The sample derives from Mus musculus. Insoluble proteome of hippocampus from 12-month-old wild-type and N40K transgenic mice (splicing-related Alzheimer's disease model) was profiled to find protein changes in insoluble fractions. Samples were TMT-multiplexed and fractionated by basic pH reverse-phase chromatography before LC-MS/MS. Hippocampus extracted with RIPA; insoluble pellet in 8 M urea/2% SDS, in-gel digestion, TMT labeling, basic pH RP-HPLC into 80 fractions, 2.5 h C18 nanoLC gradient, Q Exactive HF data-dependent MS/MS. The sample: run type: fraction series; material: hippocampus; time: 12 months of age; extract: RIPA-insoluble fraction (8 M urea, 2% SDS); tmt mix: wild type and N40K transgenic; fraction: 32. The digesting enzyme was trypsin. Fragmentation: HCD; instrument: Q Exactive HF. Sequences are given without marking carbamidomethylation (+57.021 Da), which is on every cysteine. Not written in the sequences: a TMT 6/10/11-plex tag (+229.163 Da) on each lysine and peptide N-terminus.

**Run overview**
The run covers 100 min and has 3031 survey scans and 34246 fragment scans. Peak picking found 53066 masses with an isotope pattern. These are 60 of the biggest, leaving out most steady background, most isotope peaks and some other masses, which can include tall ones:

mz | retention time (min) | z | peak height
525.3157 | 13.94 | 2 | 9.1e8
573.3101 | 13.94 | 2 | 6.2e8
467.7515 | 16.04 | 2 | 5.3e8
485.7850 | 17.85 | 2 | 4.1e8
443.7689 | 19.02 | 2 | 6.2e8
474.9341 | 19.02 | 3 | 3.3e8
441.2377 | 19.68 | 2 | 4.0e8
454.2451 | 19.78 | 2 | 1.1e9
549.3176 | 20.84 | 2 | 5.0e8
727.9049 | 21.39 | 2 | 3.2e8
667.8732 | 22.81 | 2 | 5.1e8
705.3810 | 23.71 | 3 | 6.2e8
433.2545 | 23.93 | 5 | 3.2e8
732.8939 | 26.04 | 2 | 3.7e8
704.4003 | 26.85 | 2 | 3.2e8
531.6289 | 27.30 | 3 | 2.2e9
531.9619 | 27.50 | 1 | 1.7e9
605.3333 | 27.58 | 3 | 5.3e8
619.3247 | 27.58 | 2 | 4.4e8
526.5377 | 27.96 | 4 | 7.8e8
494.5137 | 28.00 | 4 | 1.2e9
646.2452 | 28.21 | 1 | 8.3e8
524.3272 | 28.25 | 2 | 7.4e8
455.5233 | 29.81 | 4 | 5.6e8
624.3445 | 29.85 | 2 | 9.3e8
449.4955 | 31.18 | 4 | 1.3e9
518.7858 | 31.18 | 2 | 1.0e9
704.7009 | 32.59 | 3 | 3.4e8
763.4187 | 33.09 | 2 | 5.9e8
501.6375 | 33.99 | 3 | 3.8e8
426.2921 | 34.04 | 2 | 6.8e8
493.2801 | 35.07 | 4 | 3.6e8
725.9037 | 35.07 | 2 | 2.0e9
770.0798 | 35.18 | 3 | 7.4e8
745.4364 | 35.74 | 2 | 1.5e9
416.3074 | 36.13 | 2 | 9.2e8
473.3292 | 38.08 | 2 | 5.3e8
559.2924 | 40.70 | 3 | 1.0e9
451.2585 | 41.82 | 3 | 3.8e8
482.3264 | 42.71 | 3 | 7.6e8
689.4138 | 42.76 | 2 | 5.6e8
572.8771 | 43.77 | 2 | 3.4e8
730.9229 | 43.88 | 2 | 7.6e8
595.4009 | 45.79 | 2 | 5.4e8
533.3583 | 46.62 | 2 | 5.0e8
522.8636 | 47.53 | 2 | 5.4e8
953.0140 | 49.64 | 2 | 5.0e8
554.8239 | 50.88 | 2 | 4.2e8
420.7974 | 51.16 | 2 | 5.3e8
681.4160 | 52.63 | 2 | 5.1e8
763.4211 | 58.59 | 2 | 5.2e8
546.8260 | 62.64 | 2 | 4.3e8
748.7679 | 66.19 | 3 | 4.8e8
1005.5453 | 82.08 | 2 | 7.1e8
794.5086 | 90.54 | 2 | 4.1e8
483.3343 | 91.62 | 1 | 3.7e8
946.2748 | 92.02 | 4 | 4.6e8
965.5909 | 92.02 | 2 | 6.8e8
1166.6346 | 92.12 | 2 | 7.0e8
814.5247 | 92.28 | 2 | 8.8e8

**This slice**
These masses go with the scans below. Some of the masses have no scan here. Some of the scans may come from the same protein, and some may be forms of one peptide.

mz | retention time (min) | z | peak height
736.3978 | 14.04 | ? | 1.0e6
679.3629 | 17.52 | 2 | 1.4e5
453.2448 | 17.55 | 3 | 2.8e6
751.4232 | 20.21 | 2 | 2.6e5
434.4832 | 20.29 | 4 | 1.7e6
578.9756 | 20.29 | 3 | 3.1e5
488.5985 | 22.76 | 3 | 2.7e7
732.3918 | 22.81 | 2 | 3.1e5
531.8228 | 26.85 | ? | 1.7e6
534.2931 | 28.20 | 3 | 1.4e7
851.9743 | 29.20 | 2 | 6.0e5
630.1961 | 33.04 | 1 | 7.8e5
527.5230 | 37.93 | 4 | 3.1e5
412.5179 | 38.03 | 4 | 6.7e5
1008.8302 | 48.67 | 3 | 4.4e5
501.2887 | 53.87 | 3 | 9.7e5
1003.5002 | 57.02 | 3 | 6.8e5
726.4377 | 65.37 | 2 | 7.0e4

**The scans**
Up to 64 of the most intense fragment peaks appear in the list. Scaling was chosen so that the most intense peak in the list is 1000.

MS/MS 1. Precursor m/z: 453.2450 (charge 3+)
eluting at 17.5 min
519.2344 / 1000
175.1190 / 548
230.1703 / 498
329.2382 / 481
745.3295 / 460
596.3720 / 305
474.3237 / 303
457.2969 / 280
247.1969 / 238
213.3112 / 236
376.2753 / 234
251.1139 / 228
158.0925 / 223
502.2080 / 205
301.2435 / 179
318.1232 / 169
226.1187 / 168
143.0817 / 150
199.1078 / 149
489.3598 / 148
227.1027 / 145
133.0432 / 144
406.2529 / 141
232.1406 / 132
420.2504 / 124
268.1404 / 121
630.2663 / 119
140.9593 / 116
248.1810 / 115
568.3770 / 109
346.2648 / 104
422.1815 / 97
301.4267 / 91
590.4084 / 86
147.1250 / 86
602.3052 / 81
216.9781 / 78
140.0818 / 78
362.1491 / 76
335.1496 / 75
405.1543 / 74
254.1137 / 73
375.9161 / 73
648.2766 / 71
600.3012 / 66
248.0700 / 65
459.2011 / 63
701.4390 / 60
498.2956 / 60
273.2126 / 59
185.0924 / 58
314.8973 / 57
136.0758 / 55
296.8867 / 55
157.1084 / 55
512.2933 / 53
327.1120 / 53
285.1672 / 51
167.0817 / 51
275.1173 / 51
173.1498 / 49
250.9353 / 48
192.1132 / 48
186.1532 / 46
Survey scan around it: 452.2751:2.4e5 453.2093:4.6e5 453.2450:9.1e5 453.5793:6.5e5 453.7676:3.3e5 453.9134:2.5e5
Candidates, best first:
  VQRPEPSCR (99%)
From: Microtubule-associated protein 6 (Map6, Q7TSJ2)
Assigned peaks:
  175.12 y1
  335.15 y2
  422.18 y3
  519.23 y4
  648.28 y5
  745.33 y6
  329.24 b1
  457.30 b2
  420.25 b5^2
  512.29 b7^2
  157.11 y1-18
  158.09 y1-17
  318.12 y2-17
  405.15 y3-17
  502.21 y4-17
  251.11 y4-18^2
  630.27 y5-18
  596.37 b3-17
  301.24 a1
  167.08 internal PS-18
  185.09 internal PS
  199.11 internal PE-28
  227.10 internal PE
  248.07 internal SC
  285.17 internal QR
  133.04 imm. C(cam)
  230.17 tag ion

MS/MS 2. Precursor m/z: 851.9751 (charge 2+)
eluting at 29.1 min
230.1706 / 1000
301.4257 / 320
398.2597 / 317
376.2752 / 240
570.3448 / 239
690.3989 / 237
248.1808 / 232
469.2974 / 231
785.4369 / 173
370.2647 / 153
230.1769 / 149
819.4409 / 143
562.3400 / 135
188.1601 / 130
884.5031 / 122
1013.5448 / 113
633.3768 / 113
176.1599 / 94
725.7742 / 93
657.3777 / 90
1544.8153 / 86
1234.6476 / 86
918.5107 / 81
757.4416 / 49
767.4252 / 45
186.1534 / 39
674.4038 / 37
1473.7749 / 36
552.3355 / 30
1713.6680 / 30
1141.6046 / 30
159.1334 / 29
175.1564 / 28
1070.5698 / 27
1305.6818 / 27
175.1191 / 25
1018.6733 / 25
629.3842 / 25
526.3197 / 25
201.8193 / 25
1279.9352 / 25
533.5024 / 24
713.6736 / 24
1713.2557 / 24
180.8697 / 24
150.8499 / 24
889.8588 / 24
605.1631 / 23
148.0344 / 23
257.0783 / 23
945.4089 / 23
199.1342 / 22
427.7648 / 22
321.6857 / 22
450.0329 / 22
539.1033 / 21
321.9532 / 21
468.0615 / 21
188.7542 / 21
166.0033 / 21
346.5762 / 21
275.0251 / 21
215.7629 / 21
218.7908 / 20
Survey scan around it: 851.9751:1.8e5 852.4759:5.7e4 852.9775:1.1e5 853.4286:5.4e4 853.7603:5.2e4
Candidates, best first:
  PAATSQVEGAGEK (99%)
From: Zinc finger protein 512 (Znf512, Q69Z99)
Assigned peaks:
  376.28 y1
  562.34 y3
  633.38 y4
  690.40 y5
  819.44 y6
  918.51 y7
  1234.65 y10
  1305.68 y11
  398.26 b2
  469.30 b3
  570.34 b4
  657.38 b5
  785.44 b6
  884.50 b7
  1013.54 b8
  1070.57 b9
  1141.60 b10
  552.34 b4-18
  767.43 b6-18
  370.26 a2
  629.38 a5
  757.44 a6
  230.17 tag ion

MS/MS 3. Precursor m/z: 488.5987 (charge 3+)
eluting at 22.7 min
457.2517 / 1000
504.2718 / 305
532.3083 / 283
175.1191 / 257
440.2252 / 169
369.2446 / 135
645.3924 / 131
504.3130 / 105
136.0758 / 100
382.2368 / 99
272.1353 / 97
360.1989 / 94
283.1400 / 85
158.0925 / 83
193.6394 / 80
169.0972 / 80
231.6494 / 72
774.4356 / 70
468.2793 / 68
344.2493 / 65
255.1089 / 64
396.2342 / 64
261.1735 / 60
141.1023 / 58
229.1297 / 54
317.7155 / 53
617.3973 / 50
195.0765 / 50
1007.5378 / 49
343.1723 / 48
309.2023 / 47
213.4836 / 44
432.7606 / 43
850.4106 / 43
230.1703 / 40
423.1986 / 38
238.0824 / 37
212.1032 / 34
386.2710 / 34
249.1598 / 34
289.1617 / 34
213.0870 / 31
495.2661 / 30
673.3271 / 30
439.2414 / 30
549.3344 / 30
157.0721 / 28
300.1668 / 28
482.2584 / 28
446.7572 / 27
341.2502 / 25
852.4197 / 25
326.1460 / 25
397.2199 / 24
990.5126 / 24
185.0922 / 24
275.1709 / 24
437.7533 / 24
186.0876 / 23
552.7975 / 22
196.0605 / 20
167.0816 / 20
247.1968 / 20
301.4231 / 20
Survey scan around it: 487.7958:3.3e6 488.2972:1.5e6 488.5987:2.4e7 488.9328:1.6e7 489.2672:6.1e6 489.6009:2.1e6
Candidates, best first:
  RYIETDPANR (99%)
From: Gelsolin (Gsn, P13020)
Assigned peaks:
  175.12 y1
  289.16 y2
  360.20 y3
  457.25 y4
  229.13 y4^2
  673.33 y6
  386.27 b1
  193.64 b1^2
  549.33 b2
  275.17 b2^2
  396.23 b4^2
  446.76 b5^2
  1007.54 b6
  504.27 b6^2
  552.80 b7^2
  158.09 y1-17
  272.14 y2-17
  343.17 y3-17
  439.24 y4-18
  440.23 y4-17
  532.31 b2-17
  645.39 b3-17
  774.44 b4-17
  437.75 b5-18^2
  990.51 b6-17
  495.27 b6-18^2
  141.10 internal PA-28
  169.10 internal PA
  185.09 internal DP-28
  186.09 internal AN
  213.09 internal DP
  283.14 internal PAN
  136.08 imm. Y
  230.17 tag ion

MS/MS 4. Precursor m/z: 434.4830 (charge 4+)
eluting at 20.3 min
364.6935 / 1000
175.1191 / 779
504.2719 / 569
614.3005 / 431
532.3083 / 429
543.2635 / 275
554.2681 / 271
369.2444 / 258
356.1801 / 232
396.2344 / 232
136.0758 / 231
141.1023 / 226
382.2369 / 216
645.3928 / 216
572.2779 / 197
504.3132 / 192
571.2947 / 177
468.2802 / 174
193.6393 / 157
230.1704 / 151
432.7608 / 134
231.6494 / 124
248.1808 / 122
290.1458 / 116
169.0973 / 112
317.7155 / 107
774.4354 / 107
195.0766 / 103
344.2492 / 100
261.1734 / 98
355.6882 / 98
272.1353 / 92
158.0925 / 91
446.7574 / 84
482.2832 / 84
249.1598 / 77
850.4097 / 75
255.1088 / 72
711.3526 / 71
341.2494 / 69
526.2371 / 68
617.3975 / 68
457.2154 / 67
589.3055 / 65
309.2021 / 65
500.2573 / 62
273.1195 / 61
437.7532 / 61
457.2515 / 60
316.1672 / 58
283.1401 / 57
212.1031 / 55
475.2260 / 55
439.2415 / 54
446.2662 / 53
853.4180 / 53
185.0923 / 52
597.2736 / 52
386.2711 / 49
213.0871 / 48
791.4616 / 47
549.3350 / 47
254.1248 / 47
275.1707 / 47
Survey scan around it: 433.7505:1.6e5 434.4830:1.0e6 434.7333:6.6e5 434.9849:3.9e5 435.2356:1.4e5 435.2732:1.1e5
Relative to scan 3, the neutral mass is about 271.13 Da heavier. The peaks in common include that scan's b1, b1^2, b2, b2^2, b4^2, b5^2, b6^2 and y1. Shifted by that mass, divided by the ion's charge: that scan's y4^2 to 364.69 (y6^2 here).
Candidates, best first:
  RYIETDPANRDR (99%)
From: Gelsolin (Gsn, P13020)
Assigned peaks:
  175.12 y1
  290.15 y2
  316.17 y5^2
  364.69 y6^2
  386.27 b1
  193.64 b1^2
  549.34 b2
  275.17 b2^2
  791.46 b4
  396.23 b4^2
  446.76 b5^2
  504.27 b6^2
  158.09 y1-17
  272.14 y2-18
  273.12 y2-17
  543.26 y4-17
  614.30 y5-17
  711.35 y6-17
  355.69 y6-18^2
  356.18 y6-17^2
  532.31 b2-17
  645.39 b3-17
  774.44 b4-17
  437.75 b5-18^2
  141.10 internal PA-28
  169.10 internal PA
  185.09 internal DP-28
  213.09 internal DP
  283.14 internal PAN
  439.24 internal PANR
  457.22 internal ANRD
  554.27 internal PANRD
  136.08 imm. Y
  230.17 tag ion

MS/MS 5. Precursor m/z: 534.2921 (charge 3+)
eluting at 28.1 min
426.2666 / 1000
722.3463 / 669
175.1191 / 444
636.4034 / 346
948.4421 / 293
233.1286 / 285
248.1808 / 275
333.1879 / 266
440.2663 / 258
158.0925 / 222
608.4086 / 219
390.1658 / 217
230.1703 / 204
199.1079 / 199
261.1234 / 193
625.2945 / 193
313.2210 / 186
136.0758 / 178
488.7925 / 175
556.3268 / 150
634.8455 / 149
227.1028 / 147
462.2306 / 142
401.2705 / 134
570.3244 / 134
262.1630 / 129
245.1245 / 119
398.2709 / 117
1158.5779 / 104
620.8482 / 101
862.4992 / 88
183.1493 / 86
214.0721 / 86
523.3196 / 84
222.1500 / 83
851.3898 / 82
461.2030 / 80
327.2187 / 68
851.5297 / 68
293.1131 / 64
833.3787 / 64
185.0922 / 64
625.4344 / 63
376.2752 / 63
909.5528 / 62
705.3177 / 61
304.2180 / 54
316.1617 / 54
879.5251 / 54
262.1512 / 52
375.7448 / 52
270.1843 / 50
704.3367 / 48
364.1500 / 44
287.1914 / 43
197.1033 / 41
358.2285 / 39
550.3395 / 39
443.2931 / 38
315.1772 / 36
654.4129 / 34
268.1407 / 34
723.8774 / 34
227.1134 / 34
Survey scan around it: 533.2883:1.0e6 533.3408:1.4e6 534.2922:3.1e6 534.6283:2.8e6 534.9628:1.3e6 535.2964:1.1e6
Candidates, best first:
  GRPLPEPYEASR (99%)
From: Lethal(2) giant larvae protein homolog 1 (Llgl1, Q80Y17)
Assigned peaks:
  175.12 y1
  262.15 y2
  333.19 y3
  462.23 y4
  625.29 y5
  722.35 y6
  851.39 y7
  948.44 y8
  1158.58 y10
  287.19 b1
  443.29 b2
  222.15 b2^2
  327.22 b4^2
  375.74 b5^2
  879.53 b6
  440.27 b6^2
  488.79 b7^2
  570.32 b8^2
  634.85 b9^2
  158.09 y1-17
  245.12 y2-17
  315.18 y3-18
  316.16 y3-17
  704.34 y6-18
  705.32 y6-17
  833.38 y7-18
  426.27 b2-17
  523.32 b3-17
  262.16 b3-17^2
  636.40 b4-17
  862.50 b6-17
  851.53 a6
  199.11 internal PE-28
  227.10 internal PE
  233.13 internal PY-28
  261.12 internal PY
  293.11 internal YE
  364.15 internal YEA
  390.17 internal EPY
  461.20 internal PYEA
  136.08 imm. Y
  230.17 tag ion

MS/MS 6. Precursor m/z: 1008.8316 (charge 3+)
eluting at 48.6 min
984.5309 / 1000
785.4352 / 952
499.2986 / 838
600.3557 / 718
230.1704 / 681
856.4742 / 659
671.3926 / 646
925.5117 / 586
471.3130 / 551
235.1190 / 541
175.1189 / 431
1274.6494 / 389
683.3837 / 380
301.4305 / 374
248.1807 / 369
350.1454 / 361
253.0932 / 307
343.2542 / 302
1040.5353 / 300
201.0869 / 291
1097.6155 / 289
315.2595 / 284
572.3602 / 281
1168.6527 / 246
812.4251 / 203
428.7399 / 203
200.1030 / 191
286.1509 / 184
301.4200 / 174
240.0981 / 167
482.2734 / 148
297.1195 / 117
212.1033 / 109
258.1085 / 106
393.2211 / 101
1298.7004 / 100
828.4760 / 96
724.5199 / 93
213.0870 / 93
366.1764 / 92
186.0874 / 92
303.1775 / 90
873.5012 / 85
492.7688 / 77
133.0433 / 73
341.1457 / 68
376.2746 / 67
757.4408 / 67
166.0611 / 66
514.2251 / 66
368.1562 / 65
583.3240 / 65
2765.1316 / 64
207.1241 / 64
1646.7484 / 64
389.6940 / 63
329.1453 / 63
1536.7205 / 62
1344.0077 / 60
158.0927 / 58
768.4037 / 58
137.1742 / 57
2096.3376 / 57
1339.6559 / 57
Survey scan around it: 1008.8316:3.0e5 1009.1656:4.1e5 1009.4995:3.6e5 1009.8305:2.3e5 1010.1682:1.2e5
Candidates, best first:
  LQEANAQLAEQTCPHDLEM[+15.9949]TPVQR (95%)
From: Lethal(2) giant larvae protein homolog 1 (Llgl1, Q80Y17)
Assigned peaks:
  175.12 y1
  303.18 y2
  499.30 y4
  343.25 b1
  471.31 b2
  600.36 b3
  671.39 b4
  785.44 b5
  856.47 b6
  984.53 b7
  1097.62 b8
  1168.65 b9
  158.09 y1-17
  286.15 y2-17
  482.27 y4-17
  683.38 y6-64
  812.43 y7-64
  925.51 y8-64
  1040.54 y9-64
  1274.65 y11-64
  583.32 b3-17
  768.40 b5-17
  315.26 a1
  572.36 a3
  757.44 a5
  828.48 a6
  186.09 internal AN
  200.10 internal AQ
  201.09 internal EA
  207.12 internal PH-28
  235.12 internal PH
  240.10 internal QE-18
  253.09 internal HD
  258.11 internal QE
  329.15 internal QEA
  350.15 internal PHD
  366.18 internal HDL
  133.04 imm. C(cam)
  230.17 tag ion

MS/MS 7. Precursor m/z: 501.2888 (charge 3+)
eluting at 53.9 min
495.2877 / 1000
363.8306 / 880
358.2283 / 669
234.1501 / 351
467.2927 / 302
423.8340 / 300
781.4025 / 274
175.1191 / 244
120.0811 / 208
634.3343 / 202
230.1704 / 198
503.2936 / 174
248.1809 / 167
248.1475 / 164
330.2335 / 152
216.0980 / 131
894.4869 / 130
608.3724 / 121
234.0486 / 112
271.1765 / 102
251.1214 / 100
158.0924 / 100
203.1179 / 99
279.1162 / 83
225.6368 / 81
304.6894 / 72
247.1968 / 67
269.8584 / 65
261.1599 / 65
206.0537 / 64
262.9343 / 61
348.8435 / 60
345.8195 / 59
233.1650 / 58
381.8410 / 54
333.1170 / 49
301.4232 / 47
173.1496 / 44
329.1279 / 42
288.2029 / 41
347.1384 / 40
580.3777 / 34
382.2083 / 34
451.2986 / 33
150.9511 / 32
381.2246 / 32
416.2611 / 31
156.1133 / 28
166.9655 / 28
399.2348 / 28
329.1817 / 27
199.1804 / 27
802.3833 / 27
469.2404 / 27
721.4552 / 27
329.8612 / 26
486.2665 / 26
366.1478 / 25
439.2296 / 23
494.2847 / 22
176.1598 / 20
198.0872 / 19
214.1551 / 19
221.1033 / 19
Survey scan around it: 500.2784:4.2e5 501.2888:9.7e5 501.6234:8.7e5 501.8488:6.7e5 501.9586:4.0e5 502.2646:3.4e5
Candidates, best first:
  QHLLFMSQIR (99%)
From: Kinesin light chain 2 (Klc2, O88448)
Assigned peaks:
  175.12 y1
  288.20 y2
  416.26 y3
  503.29 y4
  634.33 y5
  781.40 y6
  894.49 y7
  358.23 b1
  495.29 b2
  248.15 b2^2
  608.37 b3
  304.69 b3^2
  721.46 b4
  158.09 y1-17
  271.18 y2-17
  399.23 y3-17
  486.27 y4-17
  439.23 y7-17^2
  330.23 a1
  467.29 a2
  580.38 a3
  198.09 internal SQ-18
  216.10 internal SQ
  233.17 internal LF-28
  251.12 internal FM-28
  261.16 internal LF
  279.12 internal FM
  329.13 internal MSQ-18
  329.18 internal SQI
  347.14 internal MSQ
  366.15 internal FMS
  120.08 imm. F
  230.17 tag ion

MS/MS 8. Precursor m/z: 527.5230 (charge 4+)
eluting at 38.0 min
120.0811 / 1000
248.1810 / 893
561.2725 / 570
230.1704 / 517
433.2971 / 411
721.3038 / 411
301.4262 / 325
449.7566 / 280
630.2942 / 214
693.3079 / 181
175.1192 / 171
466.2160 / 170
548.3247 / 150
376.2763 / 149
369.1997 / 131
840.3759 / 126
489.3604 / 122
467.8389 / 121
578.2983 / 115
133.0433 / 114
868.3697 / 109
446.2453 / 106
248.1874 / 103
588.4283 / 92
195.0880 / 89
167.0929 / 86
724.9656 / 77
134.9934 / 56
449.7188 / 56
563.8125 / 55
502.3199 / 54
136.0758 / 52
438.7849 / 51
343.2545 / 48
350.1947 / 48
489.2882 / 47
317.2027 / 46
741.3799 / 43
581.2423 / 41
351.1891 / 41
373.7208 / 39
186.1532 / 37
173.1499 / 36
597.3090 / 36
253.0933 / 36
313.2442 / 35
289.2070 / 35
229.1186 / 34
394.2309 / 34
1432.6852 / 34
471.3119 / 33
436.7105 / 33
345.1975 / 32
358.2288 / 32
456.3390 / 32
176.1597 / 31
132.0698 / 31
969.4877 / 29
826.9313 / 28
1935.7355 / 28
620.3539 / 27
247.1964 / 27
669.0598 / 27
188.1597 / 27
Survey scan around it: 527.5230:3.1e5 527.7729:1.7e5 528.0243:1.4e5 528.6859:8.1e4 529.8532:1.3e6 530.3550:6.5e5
Candidates, best first:
  SEDCFILDHGRDGK (99%)
From: Gelsolin (Gsn, P13020)
Assigned peaks:
  376.28 y1
  433.30 y2
  548.32 y3
  449.76 y6^2
  563.81 y8^2
  620.35 y9^2
  317.20 b1
  446.25 b2
  561.27 b3
  721.30 b4
  868.37 b5
  289.21 a1
  693.31 a4
  840.38 a5
  167.09 internal HG-28
  195.09 internal HG
  229.12 internal LD
  253.09 internal DH
  351.19 internal HGR
  466.22 internal DHGR
  120.08 imm. F
  133.04 imm. C(cam)
  230.17 tag ion

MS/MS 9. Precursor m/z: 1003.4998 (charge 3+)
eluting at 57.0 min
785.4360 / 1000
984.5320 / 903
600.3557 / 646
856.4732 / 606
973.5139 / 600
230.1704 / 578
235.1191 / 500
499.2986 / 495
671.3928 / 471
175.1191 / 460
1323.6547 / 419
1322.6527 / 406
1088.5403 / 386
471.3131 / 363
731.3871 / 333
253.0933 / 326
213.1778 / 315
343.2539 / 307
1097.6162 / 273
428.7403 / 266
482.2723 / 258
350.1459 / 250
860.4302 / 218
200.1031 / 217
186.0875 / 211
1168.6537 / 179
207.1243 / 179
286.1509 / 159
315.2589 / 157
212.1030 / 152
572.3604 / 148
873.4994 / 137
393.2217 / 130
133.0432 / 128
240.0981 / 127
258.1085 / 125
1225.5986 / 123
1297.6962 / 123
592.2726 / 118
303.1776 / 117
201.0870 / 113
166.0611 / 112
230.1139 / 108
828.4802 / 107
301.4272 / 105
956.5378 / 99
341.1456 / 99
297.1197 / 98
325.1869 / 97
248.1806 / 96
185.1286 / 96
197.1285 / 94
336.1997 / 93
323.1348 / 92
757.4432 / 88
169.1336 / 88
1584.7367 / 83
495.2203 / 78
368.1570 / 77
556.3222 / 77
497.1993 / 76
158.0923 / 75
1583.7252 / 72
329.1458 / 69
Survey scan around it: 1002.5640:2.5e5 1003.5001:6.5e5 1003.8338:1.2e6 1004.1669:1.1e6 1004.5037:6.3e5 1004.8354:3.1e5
Relative to scan 6, the neutral mass is about 16.00 Da lighter. Recurring here: that scan's b5, b6, b7, b8, b9, y1, y2 and y4.
Candidates, best first:
  LQEANAQLAEQTCPHDLEMTPVQR (95%)
From: Lethal(2) giant larvae protein homolog 1 (Llgl1, Q80Y17)
Assigned peaks:
  175.12 y1
  303.18 y2
  499.30 y4
  731.39 y6
  860.43 y7
  973.51 y8
  1088.54 y9
  1225.60 y10
  1322.65 y11
  1583.73 y13
  343.25 b1
  471.31 b2
  600.36 b3
  671.39 b4
  785.44 b5
  856.47 b6
  984.53 b7
  1097.62 b8
  1168.65 b9
  1297.70 b10
  158.09 y1-17
  286.15 y2-17
  482.27 y4-17
  315.26 a1
  572.36 a3
  757.44 a5
  828.48 a6
  956.54 a7
  169.13 internal PV-28
  185.13 internal LA
  186.09 internal AN
  197.13 internal PV
  200.10 internal AQ
  201.09 internal EA
  207.12 internal PH-28
  212.10 internal QT-18
  230.11 internal QT
  235.12 internal PH
  240.10 internal QE-18
  253.09 internal HD
  258.11 internal QE
  325.19 internal PVQ
  329.15 internal QEA
  350.15 internal PHD
  495.22 internal HDLE
  592.27 internal PHDLE
  133.04 imm. C(cam)
  230.17 tag ion
  1323.65 y11 iso1
  1584.74 y13 iso1

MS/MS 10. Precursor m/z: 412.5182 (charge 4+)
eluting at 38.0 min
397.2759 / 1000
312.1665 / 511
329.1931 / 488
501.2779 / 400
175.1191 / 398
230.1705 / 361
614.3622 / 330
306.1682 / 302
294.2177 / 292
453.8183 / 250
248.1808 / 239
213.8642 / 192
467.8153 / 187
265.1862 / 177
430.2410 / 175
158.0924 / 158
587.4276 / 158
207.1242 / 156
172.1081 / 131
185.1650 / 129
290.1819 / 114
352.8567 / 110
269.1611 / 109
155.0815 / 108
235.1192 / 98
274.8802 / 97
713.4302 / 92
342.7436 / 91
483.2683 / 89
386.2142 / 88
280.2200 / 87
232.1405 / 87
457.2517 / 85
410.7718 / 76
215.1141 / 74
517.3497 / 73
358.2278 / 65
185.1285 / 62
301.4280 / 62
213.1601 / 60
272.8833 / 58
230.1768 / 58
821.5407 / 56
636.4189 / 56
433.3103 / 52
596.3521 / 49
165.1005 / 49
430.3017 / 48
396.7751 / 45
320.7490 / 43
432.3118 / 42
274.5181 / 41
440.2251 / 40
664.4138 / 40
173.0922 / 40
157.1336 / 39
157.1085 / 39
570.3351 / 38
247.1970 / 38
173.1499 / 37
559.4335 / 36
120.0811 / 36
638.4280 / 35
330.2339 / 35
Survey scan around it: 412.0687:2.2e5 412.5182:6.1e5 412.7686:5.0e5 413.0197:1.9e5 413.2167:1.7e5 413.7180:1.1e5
Candidates, best first:
  KPHIVIATPGR (99%)
From: Probable ATP-dependent RNA helicase DDX47 (Ddx47, Q9CWX9)
Assigned peaks:
  175.12 y1
  232.14 y2
  329.19 y3
  165.10 y3^2
  430.24 y4
  501.28 y5
  614.36 y6
  713.43 y7
  587.43 b1
  294.22 b1^2
  342.74 b2^2
  821.54 b3
  274.52 b3^3
  467.82 b4^2
  517.35 b5^2
  157.11 y1-18
  158.09 y1-17
  215.11 y2-17
  312.17 y3-17
  483.27 y5-18
  596.35 y6-18
  559.43 a1
  155.08 internal PG
  157.13 internal IA-28
  173.09 internal AT
  185.13 internal IA
  185.17 internal IV-28
  207.12 internal PH-28
  213.16 internal IV
  235.12 internal PH
  230.17 tag ion

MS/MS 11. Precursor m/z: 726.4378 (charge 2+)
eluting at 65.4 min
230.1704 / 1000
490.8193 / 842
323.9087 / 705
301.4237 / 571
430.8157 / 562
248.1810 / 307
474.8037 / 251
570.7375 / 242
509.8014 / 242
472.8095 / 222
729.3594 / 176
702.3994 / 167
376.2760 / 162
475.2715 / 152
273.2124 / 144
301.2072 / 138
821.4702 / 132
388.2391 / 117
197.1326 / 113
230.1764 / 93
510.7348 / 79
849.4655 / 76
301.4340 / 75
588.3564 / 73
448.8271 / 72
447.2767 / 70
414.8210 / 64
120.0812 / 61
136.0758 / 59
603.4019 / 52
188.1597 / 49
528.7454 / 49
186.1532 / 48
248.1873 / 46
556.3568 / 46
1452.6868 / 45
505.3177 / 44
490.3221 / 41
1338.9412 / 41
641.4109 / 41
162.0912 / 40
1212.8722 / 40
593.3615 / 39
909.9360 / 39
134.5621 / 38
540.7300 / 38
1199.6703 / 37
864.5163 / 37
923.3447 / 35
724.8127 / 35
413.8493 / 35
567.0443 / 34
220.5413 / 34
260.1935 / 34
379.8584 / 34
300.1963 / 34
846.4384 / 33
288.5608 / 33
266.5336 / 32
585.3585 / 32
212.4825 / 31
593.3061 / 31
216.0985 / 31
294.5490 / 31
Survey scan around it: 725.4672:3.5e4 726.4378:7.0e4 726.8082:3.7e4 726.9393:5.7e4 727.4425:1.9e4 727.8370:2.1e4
Candidates, best first:
  ASSLNFLNK (99%)
From: Kinesin light chain 2 (Klc2, O88448)
Assigned peaks:
  376.28 y1
  490.32 y2
  603.40 y3
  864.52 y5
  301.21 b1
  388.24 b2
  475.27 b3
  588.36 b4
  702.40 b5
  849.47 b6
  273.21 a1
  447.28 a3
  821.47 a6
  120.08 imm. F
  230.17 tag ion

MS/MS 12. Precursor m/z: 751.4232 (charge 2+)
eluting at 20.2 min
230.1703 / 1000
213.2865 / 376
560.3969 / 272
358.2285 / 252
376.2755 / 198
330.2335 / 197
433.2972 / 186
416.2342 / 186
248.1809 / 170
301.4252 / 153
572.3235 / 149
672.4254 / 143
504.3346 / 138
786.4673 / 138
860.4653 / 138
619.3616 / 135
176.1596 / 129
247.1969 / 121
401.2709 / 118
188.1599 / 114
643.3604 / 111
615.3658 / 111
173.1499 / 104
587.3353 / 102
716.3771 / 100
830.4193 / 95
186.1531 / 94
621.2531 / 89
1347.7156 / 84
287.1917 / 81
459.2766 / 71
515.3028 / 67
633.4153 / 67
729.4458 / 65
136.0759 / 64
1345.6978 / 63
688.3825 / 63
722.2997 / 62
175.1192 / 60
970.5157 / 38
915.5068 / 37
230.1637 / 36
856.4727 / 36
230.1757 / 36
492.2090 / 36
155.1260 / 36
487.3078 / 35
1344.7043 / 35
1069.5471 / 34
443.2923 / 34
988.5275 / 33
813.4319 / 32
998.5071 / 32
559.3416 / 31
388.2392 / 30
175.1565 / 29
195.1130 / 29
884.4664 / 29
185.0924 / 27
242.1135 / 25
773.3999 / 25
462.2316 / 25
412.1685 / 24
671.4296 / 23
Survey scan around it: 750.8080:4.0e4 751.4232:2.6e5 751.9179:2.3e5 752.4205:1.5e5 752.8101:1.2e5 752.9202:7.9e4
Candidates, best first:
  QTQEGGPAAGK (99%)
From: Microtubule-associated protein 6 (Map6, Q7TSJ2)
Assigned peaks:
  376.28 y1
  433.30 y2
  504.33 y3
  672.43 y5
  729.45 y6
  786.47 y7
  915.51 y8
  358.23 b1
  459.28 b2
  587.34 b3
  716.38 b4
  773.40 b5
  830.42 b6
  998.51 b8
  1069.55 b9
  487.31 y3-17
  330.23 a1
  559.34 a3
  688.38 a4
  970.52 a8
  230.17 tag ion

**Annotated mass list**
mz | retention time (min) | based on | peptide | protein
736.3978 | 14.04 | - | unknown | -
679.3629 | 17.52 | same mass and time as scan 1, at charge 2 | VQRPEPSCR | Map6
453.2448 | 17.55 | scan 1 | VQRPEPSCR | Map6
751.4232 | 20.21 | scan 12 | QTQEGGPAAGK | Map6
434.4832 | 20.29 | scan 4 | RYIETDPANRDR | Gsn
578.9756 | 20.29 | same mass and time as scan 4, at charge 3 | RYIETDPANRDR | Gsn
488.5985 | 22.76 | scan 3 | RYIETDPANR | Gsn
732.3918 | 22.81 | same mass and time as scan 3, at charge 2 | RYIETDPANR | Gsn
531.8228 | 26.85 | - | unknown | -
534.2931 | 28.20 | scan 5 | GRPLPEPYEASR | Llgl1
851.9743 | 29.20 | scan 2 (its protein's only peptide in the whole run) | PAATSQVEGAGEK | Znf512 (rests on one peptide)
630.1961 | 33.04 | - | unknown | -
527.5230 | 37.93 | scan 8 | SEDCFILDHGRDGK | Gsn
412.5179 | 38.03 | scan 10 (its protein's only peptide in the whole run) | KPHIVIATPGR | Ddx47 (rests on one peptide)
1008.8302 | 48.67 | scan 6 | LQEANAQLAEQTCPHDLEM[+15.9949]TPVQR | Llgl1
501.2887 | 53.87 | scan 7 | QHLLFMSQIR | Klc2
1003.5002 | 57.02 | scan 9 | LQEANAQLAEQTCPHDLEMTPVQR | Llgl1
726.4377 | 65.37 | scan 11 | ASSLNFLNK | Klc2

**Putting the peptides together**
- Scans 1 and 12: 2 peptides of Microtubule-associated protein 6 (Map6, Q7TSJ2). These scans cover residues 128-136 and 262-272 of its 906 residues.
- Scans 3, 4 and 8: 3 peptides of Gelsolin (Gsn, P13020). These scans cover residues 326-339 and 727-738 of its 780 residues.
- Scans 5, 6 and 9: 2 peptides of Lethal(2) giant larvae protein homolog 1 (Llgl1, Q80Y17). These scans cover residues 684-707 and 799-810 of its 1036 residues.
- Scans 7 and 11: 2 peptides of Kinesin light chain 2 (Klc2, O88448). These scans cover residues 135-144 and 573-581 of its 599 residues.